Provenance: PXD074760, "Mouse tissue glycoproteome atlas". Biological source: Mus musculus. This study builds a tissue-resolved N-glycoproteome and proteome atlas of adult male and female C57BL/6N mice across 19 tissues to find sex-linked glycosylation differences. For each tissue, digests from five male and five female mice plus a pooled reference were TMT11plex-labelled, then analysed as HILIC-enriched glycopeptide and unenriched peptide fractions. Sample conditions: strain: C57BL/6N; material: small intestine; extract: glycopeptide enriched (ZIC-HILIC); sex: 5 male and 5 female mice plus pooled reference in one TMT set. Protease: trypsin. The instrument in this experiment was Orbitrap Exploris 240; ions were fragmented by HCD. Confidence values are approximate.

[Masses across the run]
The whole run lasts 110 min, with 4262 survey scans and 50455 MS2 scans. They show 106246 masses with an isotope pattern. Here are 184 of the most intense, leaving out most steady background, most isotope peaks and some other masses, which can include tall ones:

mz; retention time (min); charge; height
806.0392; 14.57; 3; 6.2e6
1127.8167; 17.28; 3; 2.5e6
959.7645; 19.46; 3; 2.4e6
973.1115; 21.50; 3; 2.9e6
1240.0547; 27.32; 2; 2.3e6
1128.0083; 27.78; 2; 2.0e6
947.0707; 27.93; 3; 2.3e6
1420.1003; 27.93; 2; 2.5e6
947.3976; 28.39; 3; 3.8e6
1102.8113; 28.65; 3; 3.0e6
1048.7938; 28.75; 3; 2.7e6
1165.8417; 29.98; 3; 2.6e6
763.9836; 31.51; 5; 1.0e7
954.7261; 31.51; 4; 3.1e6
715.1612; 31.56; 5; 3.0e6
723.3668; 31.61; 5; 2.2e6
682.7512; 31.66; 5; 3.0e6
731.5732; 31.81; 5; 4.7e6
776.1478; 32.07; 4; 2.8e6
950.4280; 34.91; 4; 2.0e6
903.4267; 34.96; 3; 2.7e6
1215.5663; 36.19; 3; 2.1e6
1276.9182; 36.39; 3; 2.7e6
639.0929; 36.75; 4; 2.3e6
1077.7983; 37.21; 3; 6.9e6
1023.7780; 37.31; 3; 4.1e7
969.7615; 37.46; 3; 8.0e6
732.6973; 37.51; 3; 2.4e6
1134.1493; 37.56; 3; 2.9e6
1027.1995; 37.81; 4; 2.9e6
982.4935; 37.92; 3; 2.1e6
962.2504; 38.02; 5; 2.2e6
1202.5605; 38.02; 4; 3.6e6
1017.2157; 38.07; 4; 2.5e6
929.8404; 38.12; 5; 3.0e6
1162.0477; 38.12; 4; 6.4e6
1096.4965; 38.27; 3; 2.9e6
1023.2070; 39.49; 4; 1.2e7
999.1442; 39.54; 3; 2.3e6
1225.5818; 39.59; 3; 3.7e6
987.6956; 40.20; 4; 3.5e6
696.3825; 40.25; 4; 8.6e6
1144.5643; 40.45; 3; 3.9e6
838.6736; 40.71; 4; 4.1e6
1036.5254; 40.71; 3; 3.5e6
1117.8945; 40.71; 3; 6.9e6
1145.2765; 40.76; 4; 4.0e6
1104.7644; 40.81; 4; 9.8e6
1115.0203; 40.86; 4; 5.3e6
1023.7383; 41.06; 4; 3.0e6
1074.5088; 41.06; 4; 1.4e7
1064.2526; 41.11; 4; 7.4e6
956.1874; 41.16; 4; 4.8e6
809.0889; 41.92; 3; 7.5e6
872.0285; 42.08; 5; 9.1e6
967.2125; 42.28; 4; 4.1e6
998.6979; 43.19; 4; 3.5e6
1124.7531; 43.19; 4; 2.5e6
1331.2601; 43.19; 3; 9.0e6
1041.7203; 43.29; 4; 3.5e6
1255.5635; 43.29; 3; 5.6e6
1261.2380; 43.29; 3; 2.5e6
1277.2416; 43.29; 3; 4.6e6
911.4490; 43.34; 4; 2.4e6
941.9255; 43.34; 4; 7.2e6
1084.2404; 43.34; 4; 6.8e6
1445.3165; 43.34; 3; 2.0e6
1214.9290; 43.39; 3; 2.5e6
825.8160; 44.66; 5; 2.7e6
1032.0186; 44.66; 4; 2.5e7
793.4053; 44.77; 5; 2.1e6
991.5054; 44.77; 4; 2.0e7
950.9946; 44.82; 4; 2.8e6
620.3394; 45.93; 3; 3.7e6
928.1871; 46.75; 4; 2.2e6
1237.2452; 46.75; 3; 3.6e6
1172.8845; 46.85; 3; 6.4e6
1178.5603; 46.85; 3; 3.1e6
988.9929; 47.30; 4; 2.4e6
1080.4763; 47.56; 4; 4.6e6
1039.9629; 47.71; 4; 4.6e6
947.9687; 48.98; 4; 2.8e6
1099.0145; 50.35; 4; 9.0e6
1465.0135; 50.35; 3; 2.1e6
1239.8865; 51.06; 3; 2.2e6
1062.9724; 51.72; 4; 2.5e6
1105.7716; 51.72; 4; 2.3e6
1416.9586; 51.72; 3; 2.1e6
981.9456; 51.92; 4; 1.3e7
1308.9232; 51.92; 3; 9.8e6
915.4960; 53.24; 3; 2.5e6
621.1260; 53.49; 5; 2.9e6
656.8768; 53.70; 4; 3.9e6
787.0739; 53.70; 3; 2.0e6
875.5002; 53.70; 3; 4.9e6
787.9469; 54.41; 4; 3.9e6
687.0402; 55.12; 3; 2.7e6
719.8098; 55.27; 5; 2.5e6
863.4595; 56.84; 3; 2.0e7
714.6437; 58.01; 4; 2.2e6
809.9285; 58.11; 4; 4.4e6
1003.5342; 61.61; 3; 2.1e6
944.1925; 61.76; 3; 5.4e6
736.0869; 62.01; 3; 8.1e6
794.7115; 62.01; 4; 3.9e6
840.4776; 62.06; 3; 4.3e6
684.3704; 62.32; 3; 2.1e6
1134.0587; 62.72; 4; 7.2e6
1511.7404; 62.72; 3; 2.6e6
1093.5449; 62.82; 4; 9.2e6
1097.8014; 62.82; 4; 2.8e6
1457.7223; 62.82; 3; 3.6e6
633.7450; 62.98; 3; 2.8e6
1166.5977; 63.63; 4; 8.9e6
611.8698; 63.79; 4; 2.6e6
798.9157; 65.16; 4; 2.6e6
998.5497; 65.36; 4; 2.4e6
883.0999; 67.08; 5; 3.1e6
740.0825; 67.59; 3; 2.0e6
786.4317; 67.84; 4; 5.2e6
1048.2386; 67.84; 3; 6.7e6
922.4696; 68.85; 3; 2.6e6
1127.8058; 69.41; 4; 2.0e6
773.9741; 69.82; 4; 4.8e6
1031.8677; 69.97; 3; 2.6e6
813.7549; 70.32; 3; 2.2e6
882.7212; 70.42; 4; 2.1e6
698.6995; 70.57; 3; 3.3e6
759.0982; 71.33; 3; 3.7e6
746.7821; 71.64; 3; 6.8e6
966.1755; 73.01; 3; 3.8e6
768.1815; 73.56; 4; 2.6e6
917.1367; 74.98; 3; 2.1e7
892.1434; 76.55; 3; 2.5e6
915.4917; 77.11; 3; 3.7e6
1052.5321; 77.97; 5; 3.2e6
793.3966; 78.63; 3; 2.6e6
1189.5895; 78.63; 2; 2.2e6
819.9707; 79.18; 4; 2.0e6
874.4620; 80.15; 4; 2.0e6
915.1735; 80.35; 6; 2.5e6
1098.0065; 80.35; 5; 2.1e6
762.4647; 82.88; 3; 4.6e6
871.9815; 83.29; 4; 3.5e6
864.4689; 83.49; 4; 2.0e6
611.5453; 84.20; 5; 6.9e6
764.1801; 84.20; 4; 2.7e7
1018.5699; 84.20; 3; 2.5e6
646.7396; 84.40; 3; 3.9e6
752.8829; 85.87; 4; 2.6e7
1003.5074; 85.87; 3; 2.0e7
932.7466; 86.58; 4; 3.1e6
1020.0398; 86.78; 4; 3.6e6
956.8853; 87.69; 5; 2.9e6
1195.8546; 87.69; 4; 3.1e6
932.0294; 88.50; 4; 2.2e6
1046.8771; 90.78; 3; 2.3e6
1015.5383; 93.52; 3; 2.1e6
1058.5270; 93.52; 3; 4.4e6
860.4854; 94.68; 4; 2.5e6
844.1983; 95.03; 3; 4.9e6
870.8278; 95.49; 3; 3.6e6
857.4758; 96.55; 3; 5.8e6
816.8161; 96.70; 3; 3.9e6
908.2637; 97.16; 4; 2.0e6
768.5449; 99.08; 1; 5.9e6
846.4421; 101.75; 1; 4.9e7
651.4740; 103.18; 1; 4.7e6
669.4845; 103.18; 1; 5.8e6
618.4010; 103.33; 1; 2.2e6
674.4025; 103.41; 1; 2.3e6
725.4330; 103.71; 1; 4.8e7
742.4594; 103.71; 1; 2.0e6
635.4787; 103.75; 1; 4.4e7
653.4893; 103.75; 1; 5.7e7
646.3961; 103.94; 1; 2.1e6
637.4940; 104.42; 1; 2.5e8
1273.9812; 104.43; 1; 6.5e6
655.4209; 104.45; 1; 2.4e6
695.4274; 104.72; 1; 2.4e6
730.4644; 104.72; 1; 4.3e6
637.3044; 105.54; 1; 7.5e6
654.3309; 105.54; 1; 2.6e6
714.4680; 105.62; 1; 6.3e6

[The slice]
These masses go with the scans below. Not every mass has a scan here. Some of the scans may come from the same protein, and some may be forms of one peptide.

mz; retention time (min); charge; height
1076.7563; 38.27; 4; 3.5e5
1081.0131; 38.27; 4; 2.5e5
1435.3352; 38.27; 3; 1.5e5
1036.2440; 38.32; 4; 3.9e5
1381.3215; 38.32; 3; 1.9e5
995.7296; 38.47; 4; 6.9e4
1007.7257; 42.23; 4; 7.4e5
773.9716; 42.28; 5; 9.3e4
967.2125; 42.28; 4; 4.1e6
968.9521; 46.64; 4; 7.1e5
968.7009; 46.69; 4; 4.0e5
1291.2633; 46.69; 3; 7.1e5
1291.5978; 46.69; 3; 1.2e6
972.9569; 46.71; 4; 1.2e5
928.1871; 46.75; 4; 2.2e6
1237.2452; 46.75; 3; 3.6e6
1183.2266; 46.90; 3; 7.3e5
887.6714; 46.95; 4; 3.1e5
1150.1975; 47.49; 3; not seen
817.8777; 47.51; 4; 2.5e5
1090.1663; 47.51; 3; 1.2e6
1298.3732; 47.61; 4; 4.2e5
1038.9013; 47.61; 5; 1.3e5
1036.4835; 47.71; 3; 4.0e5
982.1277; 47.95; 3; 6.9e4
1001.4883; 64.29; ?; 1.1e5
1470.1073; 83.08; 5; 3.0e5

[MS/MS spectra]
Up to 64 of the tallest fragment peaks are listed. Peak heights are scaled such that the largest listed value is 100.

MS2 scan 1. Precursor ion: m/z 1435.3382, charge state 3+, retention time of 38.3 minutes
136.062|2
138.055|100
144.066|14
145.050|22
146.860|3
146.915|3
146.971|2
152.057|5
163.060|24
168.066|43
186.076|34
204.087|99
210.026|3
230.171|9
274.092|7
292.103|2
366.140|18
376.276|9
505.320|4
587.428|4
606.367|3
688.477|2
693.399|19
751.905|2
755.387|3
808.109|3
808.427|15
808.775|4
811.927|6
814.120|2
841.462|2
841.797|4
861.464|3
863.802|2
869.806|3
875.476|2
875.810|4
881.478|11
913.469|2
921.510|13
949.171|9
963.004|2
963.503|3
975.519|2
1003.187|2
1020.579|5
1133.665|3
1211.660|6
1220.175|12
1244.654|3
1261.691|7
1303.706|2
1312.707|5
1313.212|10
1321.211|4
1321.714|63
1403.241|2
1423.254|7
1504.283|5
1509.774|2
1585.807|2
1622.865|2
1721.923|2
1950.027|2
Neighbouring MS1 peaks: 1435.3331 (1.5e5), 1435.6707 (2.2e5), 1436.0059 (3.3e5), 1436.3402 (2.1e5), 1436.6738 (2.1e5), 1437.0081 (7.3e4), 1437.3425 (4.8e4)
Likeliest peptide: (tmt)-K(tmt)TNQSC(cam)ELVIDSTEK(tmt) with an N-glycan of about 1865 Da, composition not settled
Posterior probability: 90%
Source protein: Polymeric immunoglobulin receptor (Pigr, O70570)
Assigned peaks: ox HexNAc fragment 138.055 | ox HexNAc fragment 144.066 | ox HexNAc-2H2O 168.066 | ox HexNAc-H2O 186.076 | ox HexNAc 204.087 | cleaved tag 230.171 | ox HexHexNAc 366.140 | y1 376.276 | y2 505.320 | b1 587.428 | y3 606.367 | b2 688.477 | y4 693.399 | y11^2 755.387 | y5 808.427 | Y1^3 881.478 | y6 921.510 | Y2^3 949.171 | Y3^3 1003.187 | y7 1020.579 | y8 1133.665 | Y0^2 1220.175 | Y1^2 1321.714 | Y2^2 1423.254 | Y3^2 1504.283 | y11 1509.774

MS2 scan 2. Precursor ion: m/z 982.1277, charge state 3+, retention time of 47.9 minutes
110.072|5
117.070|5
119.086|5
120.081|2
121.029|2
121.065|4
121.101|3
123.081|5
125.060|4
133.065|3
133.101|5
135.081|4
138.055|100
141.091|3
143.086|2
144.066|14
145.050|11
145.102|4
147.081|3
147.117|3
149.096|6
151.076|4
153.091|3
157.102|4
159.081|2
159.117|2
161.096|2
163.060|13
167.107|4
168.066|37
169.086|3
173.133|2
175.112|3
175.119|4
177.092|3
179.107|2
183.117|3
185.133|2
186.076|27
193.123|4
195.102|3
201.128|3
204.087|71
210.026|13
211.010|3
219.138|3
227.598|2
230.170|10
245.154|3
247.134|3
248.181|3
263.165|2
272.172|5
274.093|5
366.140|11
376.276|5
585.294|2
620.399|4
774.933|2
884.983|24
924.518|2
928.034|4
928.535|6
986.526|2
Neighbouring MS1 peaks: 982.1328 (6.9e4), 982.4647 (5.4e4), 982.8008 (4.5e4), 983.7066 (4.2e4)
Likeliest peptide: (tmt)-N(HexNAc2Hex6)VTIEC(cam)PFK(tmt)
Posterior probability: 90%
Source protein: Polymeric immunoglobulin receptor (Pigr, O70570)
Assigned peaks: F immonium 120.081 | ox HexNAc fragment 138.055 | ox HexNAc fragment 144.066 | ox HexNAc-2H2O 168.066 | ox HexNAc-H2O 186.076 | ox HexNAc 204.087 | cleaved tag 230.170 | ox HexHexNAc 366.140 | y1 376.276 | y3 620.399 | Y1^2 884.983 | Y2^2 986.526

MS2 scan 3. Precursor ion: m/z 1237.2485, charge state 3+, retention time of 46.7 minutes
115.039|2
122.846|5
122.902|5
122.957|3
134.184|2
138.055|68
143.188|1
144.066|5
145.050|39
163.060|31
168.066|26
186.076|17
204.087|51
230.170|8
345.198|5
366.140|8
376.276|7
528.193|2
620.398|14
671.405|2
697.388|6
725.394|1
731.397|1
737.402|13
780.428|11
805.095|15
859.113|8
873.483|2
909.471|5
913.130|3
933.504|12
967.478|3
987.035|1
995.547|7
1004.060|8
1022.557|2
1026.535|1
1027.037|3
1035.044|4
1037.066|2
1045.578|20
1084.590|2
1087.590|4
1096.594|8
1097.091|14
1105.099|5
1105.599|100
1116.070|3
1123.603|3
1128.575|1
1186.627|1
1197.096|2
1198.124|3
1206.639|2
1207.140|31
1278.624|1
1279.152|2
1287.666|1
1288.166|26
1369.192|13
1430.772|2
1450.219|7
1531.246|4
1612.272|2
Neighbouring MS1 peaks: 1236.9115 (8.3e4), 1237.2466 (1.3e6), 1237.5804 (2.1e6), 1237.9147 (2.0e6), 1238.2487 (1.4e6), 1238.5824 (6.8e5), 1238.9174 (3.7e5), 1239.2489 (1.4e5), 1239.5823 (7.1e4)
Likeliest peptide: (tmt)-DIGRNVTIEC(cam)PFK(tmt), glycosylated (about 1703 Da of glycan, composition uncertain)
Posterior probability: 90%
Source protein: Polymeric immunoglobulin receptor (Pigr, O70570)
Assigned peaks: ox HexNAc fragment 138.055 | ox HexNAc fragment 144.066 | ox HexNAc-2H2O 168.066 | ox HexNAc-H2O 186.076 | ox HexNAc 204.087 | cleaved tag 230.170 | b1 345.198 | ox HexHexNAc 366.140 | y1 376.276 | ox Hex2HexNAc 528.193 | y3 620.398 | b4 671.405 | Y1^3 737.402 | y4 780.428 | Y2^3 805.095 | Y3^3 859.113 | y5 909.471 | Y4^3 913.130 | Y0^2 1004.060 | y6 1022.557 | y7-H2O 1105.599 | y7 1123.603 | Y2^2 1207.140 | Y3^2 1288.166 | Y4^2 1369.192 | Y5^2 1450.219

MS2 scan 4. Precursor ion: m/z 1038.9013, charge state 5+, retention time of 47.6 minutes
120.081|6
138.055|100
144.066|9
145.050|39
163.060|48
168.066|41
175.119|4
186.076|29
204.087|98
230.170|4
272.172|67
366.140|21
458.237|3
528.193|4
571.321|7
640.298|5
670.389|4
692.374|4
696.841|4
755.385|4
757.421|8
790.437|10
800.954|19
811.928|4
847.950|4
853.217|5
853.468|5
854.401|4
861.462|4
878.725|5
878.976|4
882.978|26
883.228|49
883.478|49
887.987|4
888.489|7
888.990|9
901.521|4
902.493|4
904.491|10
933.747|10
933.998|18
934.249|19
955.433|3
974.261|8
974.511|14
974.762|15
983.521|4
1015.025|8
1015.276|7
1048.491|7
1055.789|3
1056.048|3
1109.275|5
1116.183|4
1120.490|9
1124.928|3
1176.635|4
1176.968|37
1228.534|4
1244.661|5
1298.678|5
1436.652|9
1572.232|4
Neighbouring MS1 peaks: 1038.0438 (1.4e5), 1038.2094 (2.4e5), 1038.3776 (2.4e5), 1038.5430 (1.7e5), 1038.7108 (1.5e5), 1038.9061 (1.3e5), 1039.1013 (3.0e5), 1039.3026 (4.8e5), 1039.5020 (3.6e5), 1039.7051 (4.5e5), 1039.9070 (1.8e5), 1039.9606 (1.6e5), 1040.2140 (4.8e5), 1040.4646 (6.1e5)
Likeliest peptide: (tmt)-K(tmt)TNQSC(cam)ELVIDSTEK(tmt)VNPSYIGR with an N-glycan of about 1865 Da, composition not settled
Posterior probability: 90%
Source protein: Polymeric immunoglobulin receptor (Pigr, O70570)
Assigned peaks: ox HexNAc fragment 138.055 | ox HexNAc fragment 144.066 | ox HexNAc-2H2O 168.066 | y1 175.119 | ox HexNAc-H2O 186.076 | ox HexNAc 204.087 | cleaved tag 230.170 | ox HexHexNAc 366.140 | ox Hex2HexNAc 528.193 | y6 692.374 | y12^2 790.437 | y13^2 847.950 | Y1^4 882.978 | Y1^4 iso1 883.228 | Y1^4 iso2 883.478 | y14^2 904.491 | Y2^4 933.747 | Y2^4 iso1 933.998 | Y2^4 iso2 934.249 | Y3^4 974.261 | Y3^4 iso1 974.511 | Y3^4 iso2 974.762 | Y0^3 1109.275 | Y1^3 1176.968 | Y2^3 1244.661 | Y3^3 1298.678

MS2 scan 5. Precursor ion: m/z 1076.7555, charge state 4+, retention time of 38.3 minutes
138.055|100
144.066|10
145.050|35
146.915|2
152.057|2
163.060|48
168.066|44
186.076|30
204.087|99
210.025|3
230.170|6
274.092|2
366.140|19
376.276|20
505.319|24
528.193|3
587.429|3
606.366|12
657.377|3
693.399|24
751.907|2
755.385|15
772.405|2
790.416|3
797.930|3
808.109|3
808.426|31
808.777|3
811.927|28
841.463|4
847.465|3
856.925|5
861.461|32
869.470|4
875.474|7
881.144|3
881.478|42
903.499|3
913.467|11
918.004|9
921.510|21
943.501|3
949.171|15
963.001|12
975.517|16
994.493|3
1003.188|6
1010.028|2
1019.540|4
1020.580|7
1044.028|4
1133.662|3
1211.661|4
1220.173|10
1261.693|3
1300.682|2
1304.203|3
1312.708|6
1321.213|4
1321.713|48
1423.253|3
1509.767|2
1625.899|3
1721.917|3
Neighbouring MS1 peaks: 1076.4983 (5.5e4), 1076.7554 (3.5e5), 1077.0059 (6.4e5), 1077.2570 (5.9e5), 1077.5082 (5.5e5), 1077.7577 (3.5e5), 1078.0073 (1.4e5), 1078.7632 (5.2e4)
Likeliest peptide: (tmt)-K(tmt)TN(HexNAc2Hex9)QSC(cam)ELVIDSTEK(tmt)
Posterior probability: 90%
Source protein: Polymeric immunoglobulin receptor (Pigr, O70570)
Assigned peaks: ox HexNAc fragment 138.055 | ox HexNAc fragment 144.066 | ox HexNAc-2H2O 168.066 | ox HexNAc-H2O 186.076 | ox HexNAc 204.087 | cleaved tag 230.170 | ox HexHexNAc 366.140 | y1 376.276 | y2 505.319 | ox Hex2HexNAc 528.193 | b1 587.429 | y3 606.366 | y4 693.399 | y11^2 755.385 | y5-H2O 790.416 | y5 808.426 | Y1^3 881.478 | y6-H2O 903.499 | y6 921.510 | Y2^3 949.171 | Y3^3 1003.188 | y7 1020.580 | y8 1133.662 | Y0^2 1220.173 | Y1^2 1321.713 | Y2^2 1423.253 | y11 1509.767

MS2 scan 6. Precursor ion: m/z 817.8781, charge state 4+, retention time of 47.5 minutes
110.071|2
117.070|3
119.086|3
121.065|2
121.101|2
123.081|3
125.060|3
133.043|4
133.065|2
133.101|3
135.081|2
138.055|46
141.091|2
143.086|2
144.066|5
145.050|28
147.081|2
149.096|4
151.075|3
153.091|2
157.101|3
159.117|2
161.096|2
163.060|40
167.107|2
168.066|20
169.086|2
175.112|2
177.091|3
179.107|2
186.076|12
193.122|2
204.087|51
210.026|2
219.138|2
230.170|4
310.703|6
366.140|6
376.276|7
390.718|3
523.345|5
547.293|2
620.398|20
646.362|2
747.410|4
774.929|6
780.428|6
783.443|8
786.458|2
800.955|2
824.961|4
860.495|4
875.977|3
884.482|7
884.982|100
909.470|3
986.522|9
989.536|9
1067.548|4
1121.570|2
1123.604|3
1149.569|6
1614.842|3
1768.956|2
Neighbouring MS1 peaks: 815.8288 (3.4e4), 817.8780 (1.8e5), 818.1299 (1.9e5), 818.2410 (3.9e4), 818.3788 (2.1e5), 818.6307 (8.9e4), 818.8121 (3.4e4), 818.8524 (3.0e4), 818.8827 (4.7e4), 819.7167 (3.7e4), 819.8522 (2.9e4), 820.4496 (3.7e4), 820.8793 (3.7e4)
Likeliest peptide: (tmt)-NVTIEC(cam)PFK(tmt) plus an N-glycan near 1703 Da; its composition is open
Posterior probability: 90%
Source protein: Polymeric immunoglobulin receptor (Pigr, O70570)
Assigned peaks: C(cam) immonium 133.043 | ox HexNAc fragment 138.055 | ox HexNAc fragment 144.066 | ox HexNAc-2H2O 168.066 | ox HexNAc-H2O 186.076 | ox HexNAc 204.087 | cleaved tag 230.170 | y3^2 310.703 | ox HexHexNAc 366.140 | y1 376.276 | y4^2 390.718 | y2 523.345 | y3 620.398 | y4 780.428 | Y0^2 783.443 | b5 786.458 | Y1^2 884.982 | y5 909.470 | Y2^2 986.522 | Y3^2 1067.548 | y7 1123.604 | Y1 1768.956

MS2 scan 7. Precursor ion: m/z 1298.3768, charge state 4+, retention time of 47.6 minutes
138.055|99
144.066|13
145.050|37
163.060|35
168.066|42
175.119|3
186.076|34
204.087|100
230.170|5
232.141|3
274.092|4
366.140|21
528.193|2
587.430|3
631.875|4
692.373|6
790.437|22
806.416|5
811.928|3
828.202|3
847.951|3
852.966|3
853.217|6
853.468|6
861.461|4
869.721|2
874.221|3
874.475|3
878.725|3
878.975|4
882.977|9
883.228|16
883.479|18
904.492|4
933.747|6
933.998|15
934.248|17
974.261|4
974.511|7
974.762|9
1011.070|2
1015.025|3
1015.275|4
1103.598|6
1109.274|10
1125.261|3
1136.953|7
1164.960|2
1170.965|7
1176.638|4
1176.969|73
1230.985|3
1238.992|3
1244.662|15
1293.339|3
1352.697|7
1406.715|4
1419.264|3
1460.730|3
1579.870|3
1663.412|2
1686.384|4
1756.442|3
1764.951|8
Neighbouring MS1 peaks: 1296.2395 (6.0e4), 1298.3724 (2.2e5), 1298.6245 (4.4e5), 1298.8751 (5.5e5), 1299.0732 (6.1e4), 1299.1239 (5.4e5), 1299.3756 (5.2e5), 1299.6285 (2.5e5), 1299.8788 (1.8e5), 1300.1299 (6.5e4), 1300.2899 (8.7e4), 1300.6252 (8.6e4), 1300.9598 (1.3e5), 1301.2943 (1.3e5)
Likeliest peptide: (tmt)-K(tmt)TNQSC(cam)ELVIDSTEK(tmt)VNPSYIGR plus an N-glycan near 1865 Da; its composition is open
Posterior probability: 90%
Source protein: Polymeric immunoglobulin receptor (Pigr, O70570)
Assigned peaks: ox HexNAc fragment 138.055 | ox HexNAc fragment 144.066 | ox HexNAc-2H2O 168.066 | y1 175.119 | ox HexNAc-H2O 186.076 | ox HexNAc 204.087 | cleaved tag 230.170 | y2 232.141 | ox HexHexNAc 366.140 | ox Hex2HexNAc 528.193 | b1 587.430 | y9^2 631.875 | y6 692.373 | y12^2 790.437 | y7 806.416 | y13^2 847.951 | Y1^4 882.977 | Y1^4 iso1 883.228 | Y1^4 iso2 883.479 | y14^2 904.492 | Y2^4 933.747 | Y2^4 iso1 933.998 | Y2^4 iso2 934.248 | Y3^4 974.261 | Y3^4 iso1 974.511 | Y3^4 iso2 974.762 | Y0^3 1109.274 | Y1^3 1176.969 | Y2^3 1244.662 | Y4^3 1352.697 | Y5^3 1406.715 | y12 1579.870 | Y0^2 1663.412 | Y1^2 1764.951

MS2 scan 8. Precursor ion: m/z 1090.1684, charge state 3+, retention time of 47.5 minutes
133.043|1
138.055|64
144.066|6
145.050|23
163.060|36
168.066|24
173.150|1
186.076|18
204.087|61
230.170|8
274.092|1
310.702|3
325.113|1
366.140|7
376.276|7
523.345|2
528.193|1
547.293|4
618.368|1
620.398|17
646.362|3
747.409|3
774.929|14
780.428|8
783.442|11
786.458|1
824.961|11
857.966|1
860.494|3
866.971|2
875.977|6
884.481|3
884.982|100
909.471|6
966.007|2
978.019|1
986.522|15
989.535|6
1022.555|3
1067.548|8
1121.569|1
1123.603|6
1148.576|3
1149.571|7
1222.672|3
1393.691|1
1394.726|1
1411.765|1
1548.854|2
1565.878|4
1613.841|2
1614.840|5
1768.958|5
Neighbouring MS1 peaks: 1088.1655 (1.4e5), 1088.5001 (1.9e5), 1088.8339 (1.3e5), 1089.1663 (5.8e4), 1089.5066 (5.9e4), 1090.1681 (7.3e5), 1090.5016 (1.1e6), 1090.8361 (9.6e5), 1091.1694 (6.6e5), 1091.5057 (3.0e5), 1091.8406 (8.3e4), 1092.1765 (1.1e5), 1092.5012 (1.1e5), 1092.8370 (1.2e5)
Likeliest peptide: (tmt)-NVTIEC(cam)PFK(tmt) with an N-glycan of about 1703 Da, composition not settled
Posterior probability: 90%
Source protein: Polymeric immunoglobulin receptor (Pigr, O70570)
Assigned peaks: C(cam) immonium 133.043 | ox HexNAc fragment 138.055 | ox HexNAc fragment 144.066 | ox HexNAc-2H2O 168.066 | ox HexNAc-H2O 186.076 | ox HexNAc 204.087 | cleaved tag 230.170 | y3^2 310.702 | ox HexHexNAc 366.140 | y1 376.276 | y2 523.345 | ox Hex2HexNAc 528.193 | y3 620.398 | y4 780.428 | Y0^2 783.442 | b5 786.458 | Y1^2 884.982 | y5 909.471 | Y2^2 986.522 | y6 1022.555 | Y3^2 1067.548 | y7 1123.603 | Y4^2 1148.576 | y8 1222.672 | Y0 1565.878 | Y1 1768.958

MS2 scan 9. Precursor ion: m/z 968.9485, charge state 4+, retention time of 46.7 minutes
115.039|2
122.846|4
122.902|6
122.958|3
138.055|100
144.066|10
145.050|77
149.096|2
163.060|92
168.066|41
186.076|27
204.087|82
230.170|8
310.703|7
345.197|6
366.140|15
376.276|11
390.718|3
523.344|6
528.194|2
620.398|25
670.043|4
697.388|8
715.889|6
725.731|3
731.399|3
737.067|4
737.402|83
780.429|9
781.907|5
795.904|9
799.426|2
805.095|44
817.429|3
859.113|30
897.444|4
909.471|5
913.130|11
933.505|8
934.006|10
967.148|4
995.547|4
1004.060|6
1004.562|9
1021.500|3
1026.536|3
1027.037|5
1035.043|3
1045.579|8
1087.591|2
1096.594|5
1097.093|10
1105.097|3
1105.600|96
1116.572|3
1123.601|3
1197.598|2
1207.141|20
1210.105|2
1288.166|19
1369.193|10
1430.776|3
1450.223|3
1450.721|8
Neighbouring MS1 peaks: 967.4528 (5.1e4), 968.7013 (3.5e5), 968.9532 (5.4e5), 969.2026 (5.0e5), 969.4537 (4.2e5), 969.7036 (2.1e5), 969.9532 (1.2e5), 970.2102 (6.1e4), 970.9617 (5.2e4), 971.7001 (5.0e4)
Likeliest peptide: (tmt)-DIGRN(HexNAc2Hex9)VTIEC(cam)PFK(tmt) at M+1
Posterior probability: 90%
Source protein: Polymeric immunoglobulin receptor (Pigr, O70570)
Assigned peaks: ox HexNAc fragment 138.055 | ox HexNAc fragment 144.066 | ox HexNAc-2H2O 168.066 | ox HexNAc-H2O 186.076 | ox HexNAc 204.087 | cleaved tag 230.170 | y3^2 310.703 | b1 345.197 | ox HexHexNAc 366.140 | y1 376.276 | y4^2 390.718 | y2 523.344 | ox Hex2HexNAc 528.194 | y3 620.398 | Y1^3 737.402 | y4 780.429 | Y2^3 805.095 | Y3^3 859.113 | y5 909.471 | Y4^3 913.130 | Y5^3 967.148 | Y0^2 1004.060 | Y0^2 iso1 1004.562 | y7-H2O 1105.600 | y7 1123.601 | Y2^2 1207.141 | Y3^2 1288.166 | Y4^2 1369.193 | Y5^2 1450.223 | Y5^2 iso1 1450.721

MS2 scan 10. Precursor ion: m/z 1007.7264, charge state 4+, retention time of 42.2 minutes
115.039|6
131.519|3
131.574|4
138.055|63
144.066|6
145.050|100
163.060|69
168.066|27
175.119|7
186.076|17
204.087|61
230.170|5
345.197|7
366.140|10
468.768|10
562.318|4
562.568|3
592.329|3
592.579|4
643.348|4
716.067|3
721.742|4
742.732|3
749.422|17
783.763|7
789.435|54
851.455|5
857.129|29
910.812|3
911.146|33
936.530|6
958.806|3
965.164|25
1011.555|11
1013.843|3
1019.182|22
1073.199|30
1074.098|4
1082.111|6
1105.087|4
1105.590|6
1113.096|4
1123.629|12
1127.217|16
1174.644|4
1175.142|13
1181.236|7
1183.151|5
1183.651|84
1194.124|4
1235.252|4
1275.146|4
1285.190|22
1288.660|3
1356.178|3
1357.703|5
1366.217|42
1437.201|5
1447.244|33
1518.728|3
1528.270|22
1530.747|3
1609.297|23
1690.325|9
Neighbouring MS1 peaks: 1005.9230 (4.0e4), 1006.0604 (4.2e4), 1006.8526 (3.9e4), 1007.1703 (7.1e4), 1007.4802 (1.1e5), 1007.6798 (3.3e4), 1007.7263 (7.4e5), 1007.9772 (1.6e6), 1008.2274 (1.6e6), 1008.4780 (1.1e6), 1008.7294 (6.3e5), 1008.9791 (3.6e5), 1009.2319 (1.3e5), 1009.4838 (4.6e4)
Likeliest peptide: (tmt)-DIGRNVTIEC(cam)PFK(tmt)R, glycosylated (about 1865 Da of glycan, composition uncertain)
Posterior probability: 90%
Source protein: Polymeric immunoglobulin receptor (Pigr, O70570)
Assigned peaks: ox HexNAc fragment 138.055 | ox HexNAc fragment 144.066 | ox HexNAc-2H2O 168.066 | y1 175.119 | ox HexNAc-H2O 186.076 | ox HexNAc 204.087 | cleaved tag 230.170 | b1 345.197 | ox HexHexNAc 366.140 | y5^2 468.768 | Y1^4 592.329 | Y1^4 iso1 592.579 | Y0^3 721.742 | Y1^3 789.435 | Y2^3 857.129 | Y3^3 911.146 | y5 936.530 | Y4^3 965.164 | Y5^3 1019.182 | Y0^2 1082.111 | Y1^2 1183.651 | Y2^2 1285.190 | Y3^2 1366.217 | Y4^2 1447.244 | Y5^2 1528.270

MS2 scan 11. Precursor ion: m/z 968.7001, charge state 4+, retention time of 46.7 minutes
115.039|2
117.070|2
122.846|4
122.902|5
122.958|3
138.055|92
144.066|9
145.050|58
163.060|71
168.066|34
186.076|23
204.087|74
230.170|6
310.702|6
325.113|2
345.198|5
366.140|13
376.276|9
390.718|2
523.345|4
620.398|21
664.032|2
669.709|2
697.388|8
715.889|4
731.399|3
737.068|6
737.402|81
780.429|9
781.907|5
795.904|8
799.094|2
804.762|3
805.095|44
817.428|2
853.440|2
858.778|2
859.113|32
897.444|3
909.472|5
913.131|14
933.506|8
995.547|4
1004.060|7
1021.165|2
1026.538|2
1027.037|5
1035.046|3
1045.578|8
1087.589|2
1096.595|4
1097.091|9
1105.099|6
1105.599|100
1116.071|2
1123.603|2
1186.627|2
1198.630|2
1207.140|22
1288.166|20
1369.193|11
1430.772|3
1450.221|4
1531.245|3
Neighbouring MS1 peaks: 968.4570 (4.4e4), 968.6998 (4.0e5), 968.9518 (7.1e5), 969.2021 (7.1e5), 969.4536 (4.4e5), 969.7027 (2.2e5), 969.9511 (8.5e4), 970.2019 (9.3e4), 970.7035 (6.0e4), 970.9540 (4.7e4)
Likeliest peptide: (tmt)-DIGRNVTIEC(cam)PFK(tmt), glycosylated (about 1865 Da of glycan, composition uncertain)
Posterior probability: 90%
Source protein: Polymeric immunoglobulin receptor (Pigr, O70570)
Assigned peaks: ox HexNAc fragment 138.055 | ox HexNAc fragment 144.066 | ox HexNAc-2H2O 168.066 | ox HexNAc-H2O 186.076 | ox HexNAc 204.087 | cleaved tag 230.170 | y3^2 310.702 | b1 345.198 | ox HexHexNAc 366.140 | y1 376.276 | y4^2 390.718 | y2 523.345 | y3 620.398 | Y0^3 669.709 | Y1^3 737.402 | y4 780.429 | Y2^3 805.095 | Y3^3 859.113 | y5 909.472 | Y4^3 913.131 | Y0^2 1004.060 | y7-H2O 1105.599 | y7 1123.603 | Y2^2 1207.140 | Y3^2 1288.166 | Y4^2 1369.193 | Y5^2 1450.221

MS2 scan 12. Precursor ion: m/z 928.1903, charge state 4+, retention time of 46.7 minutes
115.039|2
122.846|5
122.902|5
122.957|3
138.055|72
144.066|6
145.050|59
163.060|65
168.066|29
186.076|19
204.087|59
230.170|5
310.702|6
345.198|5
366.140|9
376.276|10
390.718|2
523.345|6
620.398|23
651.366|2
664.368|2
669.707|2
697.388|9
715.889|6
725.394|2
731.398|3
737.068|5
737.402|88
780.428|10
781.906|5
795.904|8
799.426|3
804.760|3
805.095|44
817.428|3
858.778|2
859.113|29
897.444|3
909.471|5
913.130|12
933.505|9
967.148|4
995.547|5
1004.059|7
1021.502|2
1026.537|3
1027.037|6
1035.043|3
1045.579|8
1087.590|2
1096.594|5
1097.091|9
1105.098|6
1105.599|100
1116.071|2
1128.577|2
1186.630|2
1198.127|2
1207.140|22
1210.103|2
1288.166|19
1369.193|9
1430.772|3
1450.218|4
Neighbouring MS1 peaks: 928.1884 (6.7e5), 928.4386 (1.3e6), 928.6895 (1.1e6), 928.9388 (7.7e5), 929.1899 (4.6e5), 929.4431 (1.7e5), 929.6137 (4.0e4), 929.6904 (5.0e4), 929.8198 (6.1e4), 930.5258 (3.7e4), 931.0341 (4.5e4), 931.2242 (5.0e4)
Likeliest peptide: (tmt)-DIGRNVTIEC(cam)PFK(tmt), glycosylated (about 1703 Da of glycan, composition uncertain)
Posterior probability: 90%
Source protein: Polymeric immunoglobulin receptor (Pigr, O70570)
Assigned peaks: ox HexNAc fragment 138.055 | ox HexNAc fragment 144.066 | ox HexNAc-2H2O 168.066 | ox HexNAc-H2O 186.076 | ox HexNAc 204.087 | cleaved tag 230.170 | y3^2 310.702 | b1 345.198 | ox HexHexNAc 366.140 | y1 376.276 | y4^2 390.718 | y2 523.345 | y3 620.398 | Y0^3 669.707 | Y1^3 737.402 | y4 780.428 | Y2^3 805.095 | Y3^3 859.113 | y5 909.471 | Y4^3 913.130 | Y5^3 967.148 | Y0^2 1004.059 | y7-H2O 1105.599 | Y2^2 1207.140 | Y3^2 1288.166 | Y4^2 1369.193 | Y5^2 1450.218

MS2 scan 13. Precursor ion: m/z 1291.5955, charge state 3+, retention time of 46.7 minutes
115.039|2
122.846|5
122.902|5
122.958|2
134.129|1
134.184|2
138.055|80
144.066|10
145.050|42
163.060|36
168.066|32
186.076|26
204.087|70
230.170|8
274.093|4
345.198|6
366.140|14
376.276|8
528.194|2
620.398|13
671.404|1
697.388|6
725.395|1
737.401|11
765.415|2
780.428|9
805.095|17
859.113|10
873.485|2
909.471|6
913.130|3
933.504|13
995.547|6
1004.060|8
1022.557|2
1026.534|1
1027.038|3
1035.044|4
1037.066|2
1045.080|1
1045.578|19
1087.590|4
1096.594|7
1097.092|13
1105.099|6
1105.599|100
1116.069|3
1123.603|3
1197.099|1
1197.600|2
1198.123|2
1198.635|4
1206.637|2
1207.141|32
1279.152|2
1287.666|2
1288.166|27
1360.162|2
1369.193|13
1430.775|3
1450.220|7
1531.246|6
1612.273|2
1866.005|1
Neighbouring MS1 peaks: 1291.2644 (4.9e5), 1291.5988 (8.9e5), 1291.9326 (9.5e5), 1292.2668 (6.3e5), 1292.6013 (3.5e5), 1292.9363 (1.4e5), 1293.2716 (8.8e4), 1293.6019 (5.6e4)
Likeliest peptide: (tmt)-DIGRN(HexNAc2Hex9)VTIEC(cam)PFK(tmt) at M+1
Posterior probability: 90%
Source protein: Polymeric immunoglobulin receptor (Pigr, O70570)
Assigned peaks: ox HexNAc fragment 138.055 | ox HexNAc fragment 144.066 | ox HexNAc-2H2O 168.066 | ox HexNAc-H2O 186.076 | ox HexNAc 204.087 | cleaved tag 230.170 | b1 345.198 | ox HexHexNAc 366.140 | y1 376.276 | ox Hex2HexNAc 528.194 | y3 620.398 | b4 671.404 | Y1^3 737.401 | y4 780.428 | Y2^3 805.095 | Y3^3 859.113 | y5 909.471 | Y4^3 913.130 | Y0^2 1004.060 | y6 1022.557 | y7-H2O 1105.599 | y7 1123.603 | Y2^2 1207.141 | Y3^2 1288.166 | Y4^2 1369.193 | Y5^2 1450.220

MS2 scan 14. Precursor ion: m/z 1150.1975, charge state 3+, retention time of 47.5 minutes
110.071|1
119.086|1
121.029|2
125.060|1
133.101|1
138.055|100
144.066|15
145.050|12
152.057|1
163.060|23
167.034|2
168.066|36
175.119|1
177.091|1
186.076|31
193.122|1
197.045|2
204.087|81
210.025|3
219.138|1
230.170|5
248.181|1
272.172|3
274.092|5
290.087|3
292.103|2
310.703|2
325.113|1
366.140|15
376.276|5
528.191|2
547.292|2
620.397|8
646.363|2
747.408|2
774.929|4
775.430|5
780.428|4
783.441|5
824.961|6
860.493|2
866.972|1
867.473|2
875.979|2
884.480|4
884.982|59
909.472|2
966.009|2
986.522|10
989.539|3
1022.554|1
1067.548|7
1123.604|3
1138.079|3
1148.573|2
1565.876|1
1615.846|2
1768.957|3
Likeliest peptide: (tmt)-NVTIEC(cam)PFK(tmt) plus an N-glycan near 1882 Da; its composition is open, taking the precursor as the M+1 isotope peak
Posterior probability: 90%
Source protein: Polymeric immunoglobulin receptor (Pigr, O70570)
Assigned peaks: ox HexNAc fragment 138.055 | ox HexNAc fragment 144.066 | ox HexNAc-2H2O 168.066 | ox HexNAc-H2O 186.076 | ox HexNAc 204.087 | cleaved tag 230.170 | ox NeuAc-H2O 274.092 | ox NeuAc 292.103 | y3^2 310.703 | ox HexHexNAc 366.140 | y1 376.276 | ox Hex2HexNAc 528.191 | y3 620.397 | y4 780.428 | Y0^2 783.441 | Y1^2 884.982 | y5 909.472 | Y2^2 986.522 | y6 1022.554 | Y3^2 1067.548 | y7 1123.604 | Y4^2 1148.573 | Y0 1565.876 | Y1 1768.957

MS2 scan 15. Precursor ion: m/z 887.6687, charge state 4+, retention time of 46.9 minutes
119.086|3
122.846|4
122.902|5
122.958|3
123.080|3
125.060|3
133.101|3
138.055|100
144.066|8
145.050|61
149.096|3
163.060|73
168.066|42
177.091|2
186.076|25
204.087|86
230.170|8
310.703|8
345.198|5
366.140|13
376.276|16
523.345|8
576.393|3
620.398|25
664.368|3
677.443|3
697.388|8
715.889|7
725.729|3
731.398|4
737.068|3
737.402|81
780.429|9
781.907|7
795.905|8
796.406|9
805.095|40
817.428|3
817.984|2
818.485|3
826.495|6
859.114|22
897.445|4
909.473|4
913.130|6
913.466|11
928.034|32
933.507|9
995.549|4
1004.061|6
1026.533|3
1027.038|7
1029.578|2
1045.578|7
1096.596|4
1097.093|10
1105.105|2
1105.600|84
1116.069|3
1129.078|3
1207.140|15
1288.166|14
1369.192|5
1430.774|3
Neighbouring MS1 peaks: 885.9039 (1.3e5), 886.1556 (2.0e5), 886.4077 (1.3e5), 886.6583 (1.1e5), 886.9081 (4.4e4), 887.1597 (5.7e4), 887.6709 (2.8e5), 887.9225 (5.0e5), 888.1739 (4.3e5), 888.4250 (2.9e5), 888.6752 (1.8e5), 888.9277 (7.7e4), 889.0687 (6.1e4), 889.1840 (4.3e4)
Likeliest peptide: (tmt)-DIGRN(HexNAc2Hex7)VTIEC(cam)PFK(tmt)
Posterior probability: 90%
Source protein: Polymeric immunoglobulin receptor (Pigr, O70570)
Assigned peaks: ox HexNAc fragment 138.055 | ox HexNAc fragment 144.066 | ox HexNAc-2H2O 168.066 | ox HexNAc-H2O 186.076 | ox HexNAc 204.087 | cleaved tag 230.170 | y3^2 310.703 | b1 345.198 | ox HexHexNAc 366.140 | y1 376.276 | y2 523.345 | y3 620.398 | Y1^3 737.402 | y4 780.429 | Y2^3 805.095 | Y3^3 859.114 | y5 909.473 | Y4^3 913.130 | Y4^3 iso1 913.466 | Y0^2 1004.061 | y7-H2O 1105.600 | Y2^2 1207.140 | Y3^2 1288.166 | Y4^2 1369.192

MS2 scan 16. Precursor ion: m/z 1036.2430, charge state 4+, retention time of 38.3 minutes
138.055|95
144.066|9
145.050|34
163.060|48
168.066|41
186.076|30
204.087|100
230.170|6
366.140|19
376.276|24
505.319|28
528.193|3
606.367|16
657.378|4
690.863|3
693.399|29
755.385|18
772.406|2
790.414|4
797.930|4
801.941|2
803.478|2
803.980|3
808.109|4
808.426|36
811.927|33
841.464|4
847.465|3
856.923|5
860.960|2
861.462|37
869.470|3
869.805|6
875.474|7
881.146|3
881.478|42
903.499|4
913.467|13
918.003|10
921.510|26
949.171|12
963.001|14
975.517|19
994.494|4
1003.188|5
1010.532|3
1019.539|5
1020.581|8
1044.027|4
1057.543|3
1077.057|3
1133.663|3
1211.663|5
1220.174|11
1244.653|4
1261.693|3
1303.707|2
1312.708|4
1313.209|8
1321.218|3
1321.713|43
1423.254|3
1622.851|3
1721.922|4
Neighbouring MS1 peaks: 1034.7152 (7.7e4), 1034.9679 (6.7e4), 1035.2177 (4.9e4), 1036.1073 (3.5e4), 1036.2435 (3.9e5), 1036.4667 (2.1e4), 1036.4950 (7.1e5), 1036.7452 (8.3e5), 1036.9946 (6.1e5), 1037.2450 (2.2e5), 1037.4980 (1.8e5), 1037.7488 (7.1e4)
Likeliest peptide: (tmt)-K(tmt)TNQSC(cam)ELVIDSTEK(tmt) with an N-glycan of about 1703 Da, composition not settled
Posterior probability: 90%
Source protein: Polymeric immunoglobulin receptor (Pigr, O70570)
Assigned peaks: ox HexNAc fragment 138.055 | ox HexNAc fragment 144.066 | ox HexNAc-2H2O 168.066 | ox HexNAc-H2O 186.076 | ox HexNAc 204.087 | cleaved tag 230.170 | ox HexHexNAc 366.140 | y1 376.276 | y2 505.319 | ox Hex2HexNAc 528.193 | y3 606.367 | y4 693.399 | y11^2 755.385 | y5-H2O 790.414 | y5 808.426 | Y1^3 881.478 | y6-H2O 903.499 | y6 921.510 | Y2^3 949.171 | Y3^3 1003.188 | y7 1020.581 | y8 1133.663 | Y0^2 1220.174 | Y1^2 1321.713 | Y2^2 1423.254

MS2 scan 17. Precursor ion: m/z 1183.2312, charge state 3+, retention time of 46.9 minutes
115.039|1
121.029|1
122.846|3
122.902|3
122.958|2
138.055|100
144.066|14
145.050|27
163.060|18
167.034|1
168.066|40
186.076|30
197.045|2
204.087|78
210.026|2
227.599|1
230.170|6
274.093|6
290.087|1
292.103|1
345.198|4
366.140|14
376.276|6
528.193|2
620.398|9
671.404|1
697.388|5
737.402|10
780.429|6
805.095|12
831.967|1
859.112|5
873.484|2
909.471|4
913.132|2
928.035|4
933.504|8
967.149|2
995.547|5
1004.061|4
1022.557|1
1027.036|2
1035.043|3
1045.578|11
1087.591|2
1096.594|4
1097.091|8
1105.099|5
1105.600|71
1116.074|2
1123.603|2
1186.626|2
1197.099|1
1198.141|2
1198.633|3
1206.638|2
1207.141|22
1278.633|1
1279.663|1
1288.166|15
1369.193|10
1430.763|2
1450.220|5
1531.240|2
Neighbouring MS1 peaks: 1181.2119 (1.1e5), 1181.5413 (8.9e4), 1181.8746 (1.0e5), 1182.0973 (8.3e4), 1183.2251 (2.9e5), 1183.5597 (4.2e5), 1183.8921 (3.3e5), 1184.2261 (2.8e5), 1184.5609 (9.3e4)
Likeliest peptide: (tmt)-DIGRNVTIEC(cam)PFK(tmt) carrying about 1541 Da of N-glycan of unsettled composition
Posterior probability: 90%
Source protein: Polymeric immunoglobulin receptor (Pigr, O70570)
Assigned peaks: ox HexNAc fragment 138.055 | ox HexNAc fragment 144.066 | ox HexNAc-2H2O 168.066 | ox HexNAc-H2O 186.076 | ox HexNAc 204.087 | cleaved tag 230.170 | b1 345.198 | ox HexHexNAc 366.140 | y1 376.276 | ox Hex2HexNAc 528.193 | y3 620.398 | b4 671.404 | Y1^3 737.402 | y4 780.429 | Y2^3 805.095 | y12^2 831.967 | Y3^3 859.112 | y5 909.471 | Y4^3 913.132 | Y5^3 967.149 | Y0^2 1004.061 | y6 1022.557 | y7-H2O 1105.600 | y7 1123.603 | Y2^2 1207.141 | Y3^2 1288.166 | Y4^2 1369.193 | Y5^2 1450.220

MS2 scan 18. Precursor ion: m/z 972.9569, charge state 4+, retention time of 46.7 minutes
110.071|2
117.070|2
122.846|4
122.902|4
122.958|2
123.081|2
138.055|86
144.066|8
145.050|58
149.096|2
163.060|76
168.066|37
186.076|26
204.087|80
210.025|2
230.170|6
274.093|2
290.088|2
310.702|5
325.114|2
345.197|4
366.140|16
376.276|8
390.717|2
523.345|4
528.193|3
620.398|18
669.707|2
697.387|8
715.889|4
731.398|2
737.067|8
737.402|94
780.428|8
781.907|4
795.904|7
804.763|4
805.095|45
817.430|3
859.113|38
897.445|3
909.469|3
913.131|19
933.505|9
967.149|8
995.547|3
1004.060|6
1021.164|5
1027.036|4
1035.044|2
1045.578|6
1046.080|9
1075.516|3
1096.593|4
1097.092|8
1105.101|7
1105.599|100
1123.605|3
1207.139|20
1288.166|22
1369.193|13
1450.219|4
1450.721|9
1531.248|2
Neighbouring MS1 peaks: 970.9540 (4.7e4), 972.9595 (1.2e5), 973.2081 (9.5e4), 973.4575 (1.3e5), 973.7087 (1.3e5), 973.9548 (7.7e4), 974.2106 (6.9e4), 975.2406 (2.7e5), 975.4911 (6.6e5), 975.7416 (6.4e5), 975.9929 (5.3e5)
Likeliest peptide: (tmt)-DIGRNVTIEC(cam)PFK(tmt), glycosylated (about 1882 Da of glycan, composition uncertain)
Posterior probability: 90%
Source protein: Polymeric immunoglobulin receptor (Pigr, O70570)
Assigned peaks: ox HexNAc fragment 138.055 | ox HexNAc fragment 144.066 | ox HexNAc-2H2O 168.066 | ox HexNAc-H2O 186.076 | ox HexNAc 204.087 | cleaved tag 230.170 | ox NeuAc-H2O 274.093 | y3^2 310.702 | b1 345.197 | ox HexHexNAc 366.140 | y1 376.276 | y4^2 390.717 | y2 523.345 | ox Hex2HexNAc 528.193 | y3 620.398 | Y0^3 669.707 | Y1^3 737.402 | y4 780.428 | Y2^3 805.095 | Y3^3 859.113 | y5 909.469 | Y4^3 913.131 | Y5^3 967.149 | Y0^2 1004.060 | y7-H2O 1105.599 | y7 1123.605 | Y2^2 1207.139 | Y3^2 1288.166 | Y4^2 1369.193 | Y5^2 1450.219 | Y5^2 iso1 1450.721

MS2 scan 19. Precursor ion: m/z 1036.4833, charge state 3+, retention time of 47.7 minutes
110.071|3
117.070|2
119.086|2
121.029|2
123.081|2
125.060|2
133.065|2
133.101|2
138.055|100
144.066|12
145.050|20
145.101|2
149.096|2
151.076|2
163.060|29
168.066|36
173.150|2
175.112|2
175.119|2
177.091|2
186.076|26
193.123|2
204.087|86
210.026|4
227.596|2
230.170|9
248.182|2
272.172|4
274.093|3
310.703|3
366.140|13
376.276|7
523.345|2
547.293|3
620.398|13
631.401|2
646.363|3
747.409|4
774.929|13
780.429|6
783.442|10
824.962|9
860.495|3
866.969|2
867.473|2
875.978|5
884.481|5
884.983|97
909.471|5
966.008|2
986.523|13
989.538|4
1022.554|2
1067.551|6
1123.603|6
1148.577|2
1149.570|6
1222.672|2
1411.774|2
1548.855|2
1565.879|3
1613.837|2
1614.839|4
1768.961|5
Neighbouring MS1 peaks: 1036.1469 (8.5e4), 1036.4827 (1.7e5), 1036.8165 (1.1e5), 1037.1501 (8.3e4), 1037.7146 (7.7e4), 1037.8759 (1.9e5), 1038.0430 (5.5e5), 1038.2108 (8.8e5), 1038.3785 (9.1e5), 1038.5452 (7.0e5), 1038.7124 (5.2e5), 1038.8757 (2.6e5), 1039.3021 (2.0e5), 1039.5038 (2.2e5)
Likeliest peptide: (tmt)-NVTIEC(cam)PFK(tmt) plus an N-glycan near 1541 Da; its composition is open, taking the precursor as the M+1 isotope peak
Posterior probability: 90%
Source protein: Polymeric immunoglobulin receptor (Pigr, O70570)
Assigned peaks: ox HexNAc fragment 138.055 | ox HexNAc fragment 144.066 | ox HexNAc-2H2O 168.066 | ox HexNAc-H2O 186.076 | ox HexNAc 204.087 | cleaved tag 230.170 | y3^2 310.703 | ox HexHexNAc 366.140 | y1 376.276 | y2 523.345 | y3 620.398 | y4 780.429 | Y0^2 783.442 | Y1^2 884.983 | y5 909.471 | Y2^2 986.523 | y6 1022.554 | Y3^2 1067.551 | y7 1123.603 | Y4^2 1148.577 | y8 1222.672 | Y0 1565.879 | Y1 1768.961

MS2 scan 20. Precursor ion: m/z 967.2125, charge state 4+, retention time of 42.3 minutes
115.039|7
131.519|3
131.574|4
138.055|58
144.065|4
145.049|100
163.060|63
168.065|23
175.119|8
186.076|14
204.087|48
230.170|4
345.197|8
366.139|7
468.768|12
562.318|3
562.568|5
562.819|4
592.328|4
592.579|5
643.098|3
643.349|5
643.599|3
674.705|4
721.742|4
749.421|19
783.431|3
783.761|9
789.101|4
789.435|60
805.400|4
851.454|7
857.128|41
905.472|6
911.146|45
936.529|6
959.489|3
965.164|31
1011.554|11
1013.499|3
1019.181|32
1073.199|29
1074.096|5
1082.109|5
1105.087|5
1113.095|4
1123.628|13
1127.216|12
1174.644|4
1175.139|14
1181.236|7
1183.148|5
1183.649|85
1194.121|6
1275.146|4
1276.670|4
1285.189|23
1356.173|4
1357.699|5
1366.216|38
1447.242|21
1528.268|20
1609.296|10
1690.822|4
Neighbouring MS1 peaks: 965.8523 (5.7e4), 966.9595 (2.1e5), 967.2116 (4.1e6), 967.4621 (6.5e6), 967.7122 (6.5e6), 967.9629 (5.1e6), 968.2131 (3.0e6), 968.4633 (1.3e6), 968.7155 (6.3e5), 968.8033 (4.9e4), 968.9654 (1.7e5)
Likeliest peptide: (tmt)-DIGRNVTIEC(cam)PFK(tmt)R with an N-glycan of about 1703 Da, composition not settled
Posterior probability: 90%
Source protein: Polymeric immunoglobulin receptor (Pigr, O70570)
Assigned peaks: ox HexNAc fragment 138.055 | ox HexNAc fragment 144.065 | ox HexNAc-2H2O 168.065 | y1 175.119 | ox HexNAc-H2O 186.076 | ox HexNAc 204.087 | cleaved tag 230.170 | b1 345.197 | ox HexHexNAc 366.139 | y5^2 468.768 | Y1^4 592.328 | Y1^4 iso1 592.579 | Y2^4 643.098 | Y2^4 iso1 643.349 | Y2^4 iso2 643.599 | Y0^3 721.742 | Y1^3 789.435 | Y2^3 857.128 | Y3^3 911.146 | y5 936.529 | Y4^3 965.164 | Y5^3 1019.181 | Y0^2 1082.109 | Y1^2 1183.649 | Y2^2 1285.189 | Y3^2 1366.216 | Y4^2 1447.242 | Y5^2 1528.268

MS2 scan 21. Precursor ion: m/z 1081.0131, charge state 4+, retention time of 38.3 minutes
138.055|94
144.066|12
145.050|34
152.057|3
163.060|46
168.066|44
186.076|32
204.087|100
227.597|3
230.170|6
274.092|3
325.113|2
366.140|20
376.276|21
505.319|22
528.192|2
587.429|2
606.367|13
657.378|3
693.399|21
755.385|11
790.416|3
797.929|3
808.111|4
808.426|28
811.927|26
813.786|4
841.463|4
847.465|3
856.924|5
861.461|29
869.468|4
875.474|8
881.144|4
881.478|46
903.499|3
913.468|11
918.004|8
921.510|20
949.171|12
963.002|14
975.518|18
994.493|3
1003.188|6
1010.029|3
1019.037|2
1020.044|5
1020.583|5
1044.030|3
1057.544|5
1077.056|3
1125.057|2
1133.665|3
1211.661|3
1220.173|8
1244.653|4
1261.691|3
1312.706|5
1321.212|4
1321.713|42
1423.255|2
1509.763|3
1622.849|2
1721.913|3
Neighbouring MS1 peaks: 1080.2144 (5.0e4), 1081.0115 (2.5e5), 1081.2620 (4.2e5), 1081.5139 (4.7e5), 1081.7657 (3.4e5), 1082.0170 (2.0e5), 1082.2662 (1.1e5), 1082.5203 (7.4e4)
Likeliest peptide: (tmt)-K(tmt)TNQSC(cam)ELVIDSTEK(tmt) with an N-glycan of about 1882 Da, composition not settled
Posterior probability: 90%
Source protein: Polymeric immunoglobulin receptor (Pigr, O70570)
Assigned peaks: ox HexNAc fragment 138.055 | ox HexNAc fragment 144.066 | ox HexNAc-2H2O 168.066 | ox HexNAc-H2O 186.076 | ox HexNAc 204.087 | cleaved tag 230.170 | ox NeuAc-H2O 274.092 | ox HexHexNAc 366.140 | y1 376.276 | y2 505.319 | ox Hex2HexNAc 528.192 | b1 587.429 | y3 606.367 | y4 693.399 | y11^2 755.385 | y5-H2O 790.416 | y5 808.426 | Y0^3 813.786 | Y1^3 881.478 | y6-H2O 903.499 | y6 921.510 | Y2^3 949.171 | Y3^3 1003.188 | y7 1020.583 | y8 1133.665 | Y0^2 1220.173 | Y1^2 1321.713 | Y2^2 1423.255 | y11 1509.763

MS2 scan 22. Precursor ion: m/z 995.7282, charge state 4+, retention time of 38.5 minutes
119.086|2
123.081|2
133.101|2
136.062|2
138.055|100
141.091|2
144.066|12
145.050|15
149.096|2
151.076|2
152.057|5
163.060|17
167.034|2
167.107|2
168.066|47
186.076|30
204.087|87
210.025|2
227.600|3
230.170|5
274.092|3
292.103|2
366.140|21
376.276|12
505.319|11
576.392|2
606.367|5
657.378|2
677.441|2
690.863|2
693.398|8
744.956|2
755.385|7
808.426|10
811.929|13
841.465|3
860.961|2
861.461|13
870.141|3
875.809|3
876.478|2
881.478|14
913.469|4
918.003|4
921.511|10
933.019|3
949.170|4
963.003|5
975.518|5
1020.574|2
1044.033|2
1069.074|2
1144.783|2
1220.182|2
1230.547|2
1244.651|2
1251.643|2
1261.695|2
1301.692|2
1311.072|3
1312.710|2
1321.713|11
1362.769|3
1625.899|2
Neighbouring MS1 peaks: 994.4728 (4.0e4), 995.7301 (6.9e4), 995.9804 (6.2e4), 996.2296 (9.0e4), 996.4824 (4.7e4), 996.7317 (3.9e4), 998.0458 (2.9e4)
Likeliest peptide: (tmt)-K(tmt)TNQSC(cam)ELVIDSTEK(tmt) plus an N-glycan near 1541 Da; its composition is open
Posterior probability: 90%
Source protein: Polymeric immunoglobulin receptor (Pigr, O70570)
Assigned peaks: ox HexNAc fragment 138.055 | ox HexNAc fragment 144.066 | ox HexNAc-2H2O 168.066 | ox HexNAc-H2O 186.076 | ox HexNAc 204.087 | cleaved tag 230.170 | ox HexHexNAc 366.140 | y1 376.276 | y2 505.319 | y3 606.367 | y4 693.398 | y11^2 755.385 | y5 808.426 | Y1^3 881.478 | y6 921.511 | Y2^3 949.170 | y7 1020.574 | Y0^2 1220.182 | Y1^2 1321.713

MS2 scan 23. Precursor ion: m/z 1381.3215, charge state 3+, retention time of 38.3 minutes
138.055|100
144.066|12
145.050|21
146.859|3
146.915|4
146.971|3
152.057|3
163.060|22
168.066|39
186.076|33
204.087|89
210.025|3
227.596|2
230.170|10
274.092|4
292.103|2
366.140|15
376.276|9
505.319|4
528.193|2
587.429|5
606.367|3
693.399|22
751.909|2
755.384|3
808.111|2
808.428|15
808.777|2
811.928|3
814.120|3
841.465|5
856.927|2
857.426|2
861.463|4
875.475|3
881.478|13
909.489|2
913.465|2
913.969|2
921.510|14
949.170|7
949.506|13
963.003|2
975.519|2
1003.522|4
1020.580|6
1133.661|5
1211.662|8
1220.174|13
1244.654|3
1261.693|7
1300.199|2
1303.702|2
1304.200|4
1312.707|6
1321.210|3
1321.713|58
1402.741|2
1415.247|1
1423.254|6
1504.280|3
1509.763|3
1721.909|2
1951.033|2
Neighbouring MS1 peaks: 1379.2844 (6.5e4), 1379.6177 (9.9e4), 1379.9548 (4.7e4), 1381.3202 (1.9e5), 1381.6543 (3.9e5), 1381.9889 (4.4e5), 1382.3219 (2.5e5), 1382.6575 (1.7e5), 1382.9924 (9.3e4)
Likeliest peptide: (tmt)-K(tmt)TNQSC(cam)ELVIDSTEK(tmt) plus an N-glycan near 1703 Da; its composition is open
Posterior probability: 90%
Source protein: Polymeric immunoglobulin receptor (Pigr, O70570)
Assigned peaks: ox HexNAc fragment 138.055 | ox HexNAc fragment 144.066 | ox HexNAc-2H2O 168.066 | ox HexNAc-H2O 186.076 | ox HexNAc 204.087 | cleaved tag 230.170 | ox HexHexNAc 366.140 | y1 376.276 | y2 505.319 | ox Hex2HexNAc 528.193 | b1 587.429 | y3 606.367 | y4 693.399 | y11^2 755.384 | y5 808.428 | Y1^3 881.478 | y6 921.510 | Y2^3 949.170 | Y2^3 iso1 949.506 | y7 1020.580 | y8 1133.661 | Y0^2 1220.174 | Y1^2 1321.713 | b8-NH3 1402.741 | Y2^2 1423.254 | Y3^2 1504.280 | y11 1509.763

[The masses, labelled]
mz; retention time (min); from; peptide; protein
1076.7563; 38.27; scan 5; (tmt)-K(tmt)TN(HexNAc2Hex9)QSC(cam)ELVIDSTEK(tmt); Pigr
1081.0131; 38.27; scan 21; (tmt)-K(tmt)TNQSC(cam)ELVIDSTEK(tmt) carrying about 1882 Da of N-glycan of unsettled composition; Pigr
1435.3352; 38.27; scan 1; (tmt)-K(tmt)TNQSC(cam)ELVIDSTEK(tmt) with an N-glycan of about 1865 Da, composition not settled; Pigr
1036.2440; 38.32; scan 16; (tmt)-K(tmt)TNQSC(cam)ELVIDSTEK(tmt) carrying about 1703 Da of N-glycan of unsettled composition; Pigr
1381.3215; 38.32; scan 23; (tmt)-K(tmt)TNQSC(cam)ELVIDSTEK(tmt) carrying about 1703 Da of N-glycan of unsettled composition; Pigr
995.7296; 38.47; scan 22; (tmt)-K(tmt)TNQSC(cam)ELVIDSTEK(tmt) plus an N-glycan near 1541 Da; its composition is open; Pigr
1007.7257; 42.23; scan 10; (tmt)-DIGRNVTIEC(cam)PFK(tmt)R carrying about 1865 Da of N-glycan of unsettled composition; Pigr
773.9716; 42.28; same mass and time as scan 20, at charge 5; (tmt)-DIGRNVTIEC(cam)PFK(tmt)R, glycosylated (about 1703 Da of glycan, composition uncertain); Pigr
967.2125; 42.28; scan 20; (tmt)-DIGRNVTIEC(cam)PFK(tmt)R with an N-glycan of about 1703 Da, composition not settled; Pigr
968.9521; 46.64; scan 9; (tmt)-DIGRN(HexNAc2Hex9)VTIEC(cam)PFK(tmt) at M+1; Pigr
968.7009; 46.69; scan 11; (tmt)-DIGRNVTIEC(cam)PFK(tmt) with an N-glycan of about 1865 Da, composition not settled; Pigr
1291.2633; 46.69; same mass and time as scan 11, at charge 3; (tmt)-DIGRNVTIEC(cam)PFK(tmt) carrying about 1865 Da of N-glycan of unsettled composition; Pigr
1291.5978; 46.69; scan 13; (tmt)-DIGRN(HexNAc2Hex9)VTIEC(cam)PFK(tmt) at M+1; Pigr
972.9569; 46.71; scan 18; (tmt)-DIGRNVTIEC(cam)PFK(tmt) with an N-glycan of about 1882 Da, composition not settled; Pigr
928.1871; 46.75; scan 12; (tmt)-DIGRNVTIEC(cam)PFK(tmt) plus an N-glycan near 1703 Da; its composition is open; Pigr
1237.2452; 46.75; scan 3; (tmt)-DIGRNVTIEC(cam)PFK(tmt) plus an N-glycan near 1703 Da; its composition is open; Pigr
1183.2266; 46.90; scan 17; (tmt)-DIGRNVTIEC(cam)PFK(tmt) plus an N-glycan near 1541 Da; its composition is open; Pigr
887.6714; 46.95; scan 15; (tmt)-DIGRN(HexNAc2Hex7)VTIEC(cam)PFK(tmt); Pigr
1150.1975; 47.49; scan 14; (tmt)-NVTIEC(cam)PFK(tmt) plus an N-glycan near 1882 Da; its composition is open, taking the precursor as the M+1 isotope peak; Pigr
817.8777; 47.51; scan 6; (tmt)-NVTIEC(cam)PFK(tmt), glycosylated (about 1703 Da of glycan, composition uncertain); Pigr
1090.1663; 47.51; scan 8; (tmt)-NVTIEC(cam)PFK(tmt) plus an N-glycan near 1703 Da; its composition is open; Pigr
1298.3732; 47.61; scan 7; (tmt)-K(tmt)TNQSC(cam)ELVIDSTEK(tmt)VNPSYIGR, glycosylated (about 1865 Da of glycan, composition uncertain); Pigr
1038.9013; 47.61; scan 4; (tmt)-K(tmt)TNQSC(cam)ELVIDSTEK(tmt)VNPSYIGR, glycosylated (about 1865 Da of glycan, composition uncertain); Pigr
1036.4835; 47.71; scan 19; (tmt)-NVTIEC(cam)PFK(tmt) carrying about 1541 Da of N-glycan of unsettled composition, taking the precursor as the M+1 isotope peak; Pigr
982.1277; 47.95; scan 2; (tmt)-N(HexNAc2Hex6)VTIEC(cam)PFK(tmt); Pigr
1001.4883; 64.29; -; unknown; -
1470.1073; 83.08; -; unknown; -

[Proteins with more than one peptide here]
- Scans 1, 2, 3, 4, 5, 6, 7, 8, 9, 10, 11, 12, 13, 14, 15, 16, 17, 18, 19, 20, 21, 22 and 23: 5 peptides of Polymeric immunoglobulin receptor (Pigr, O70570). These scans cover residues 143-156 and 168-190 of its 771 residues.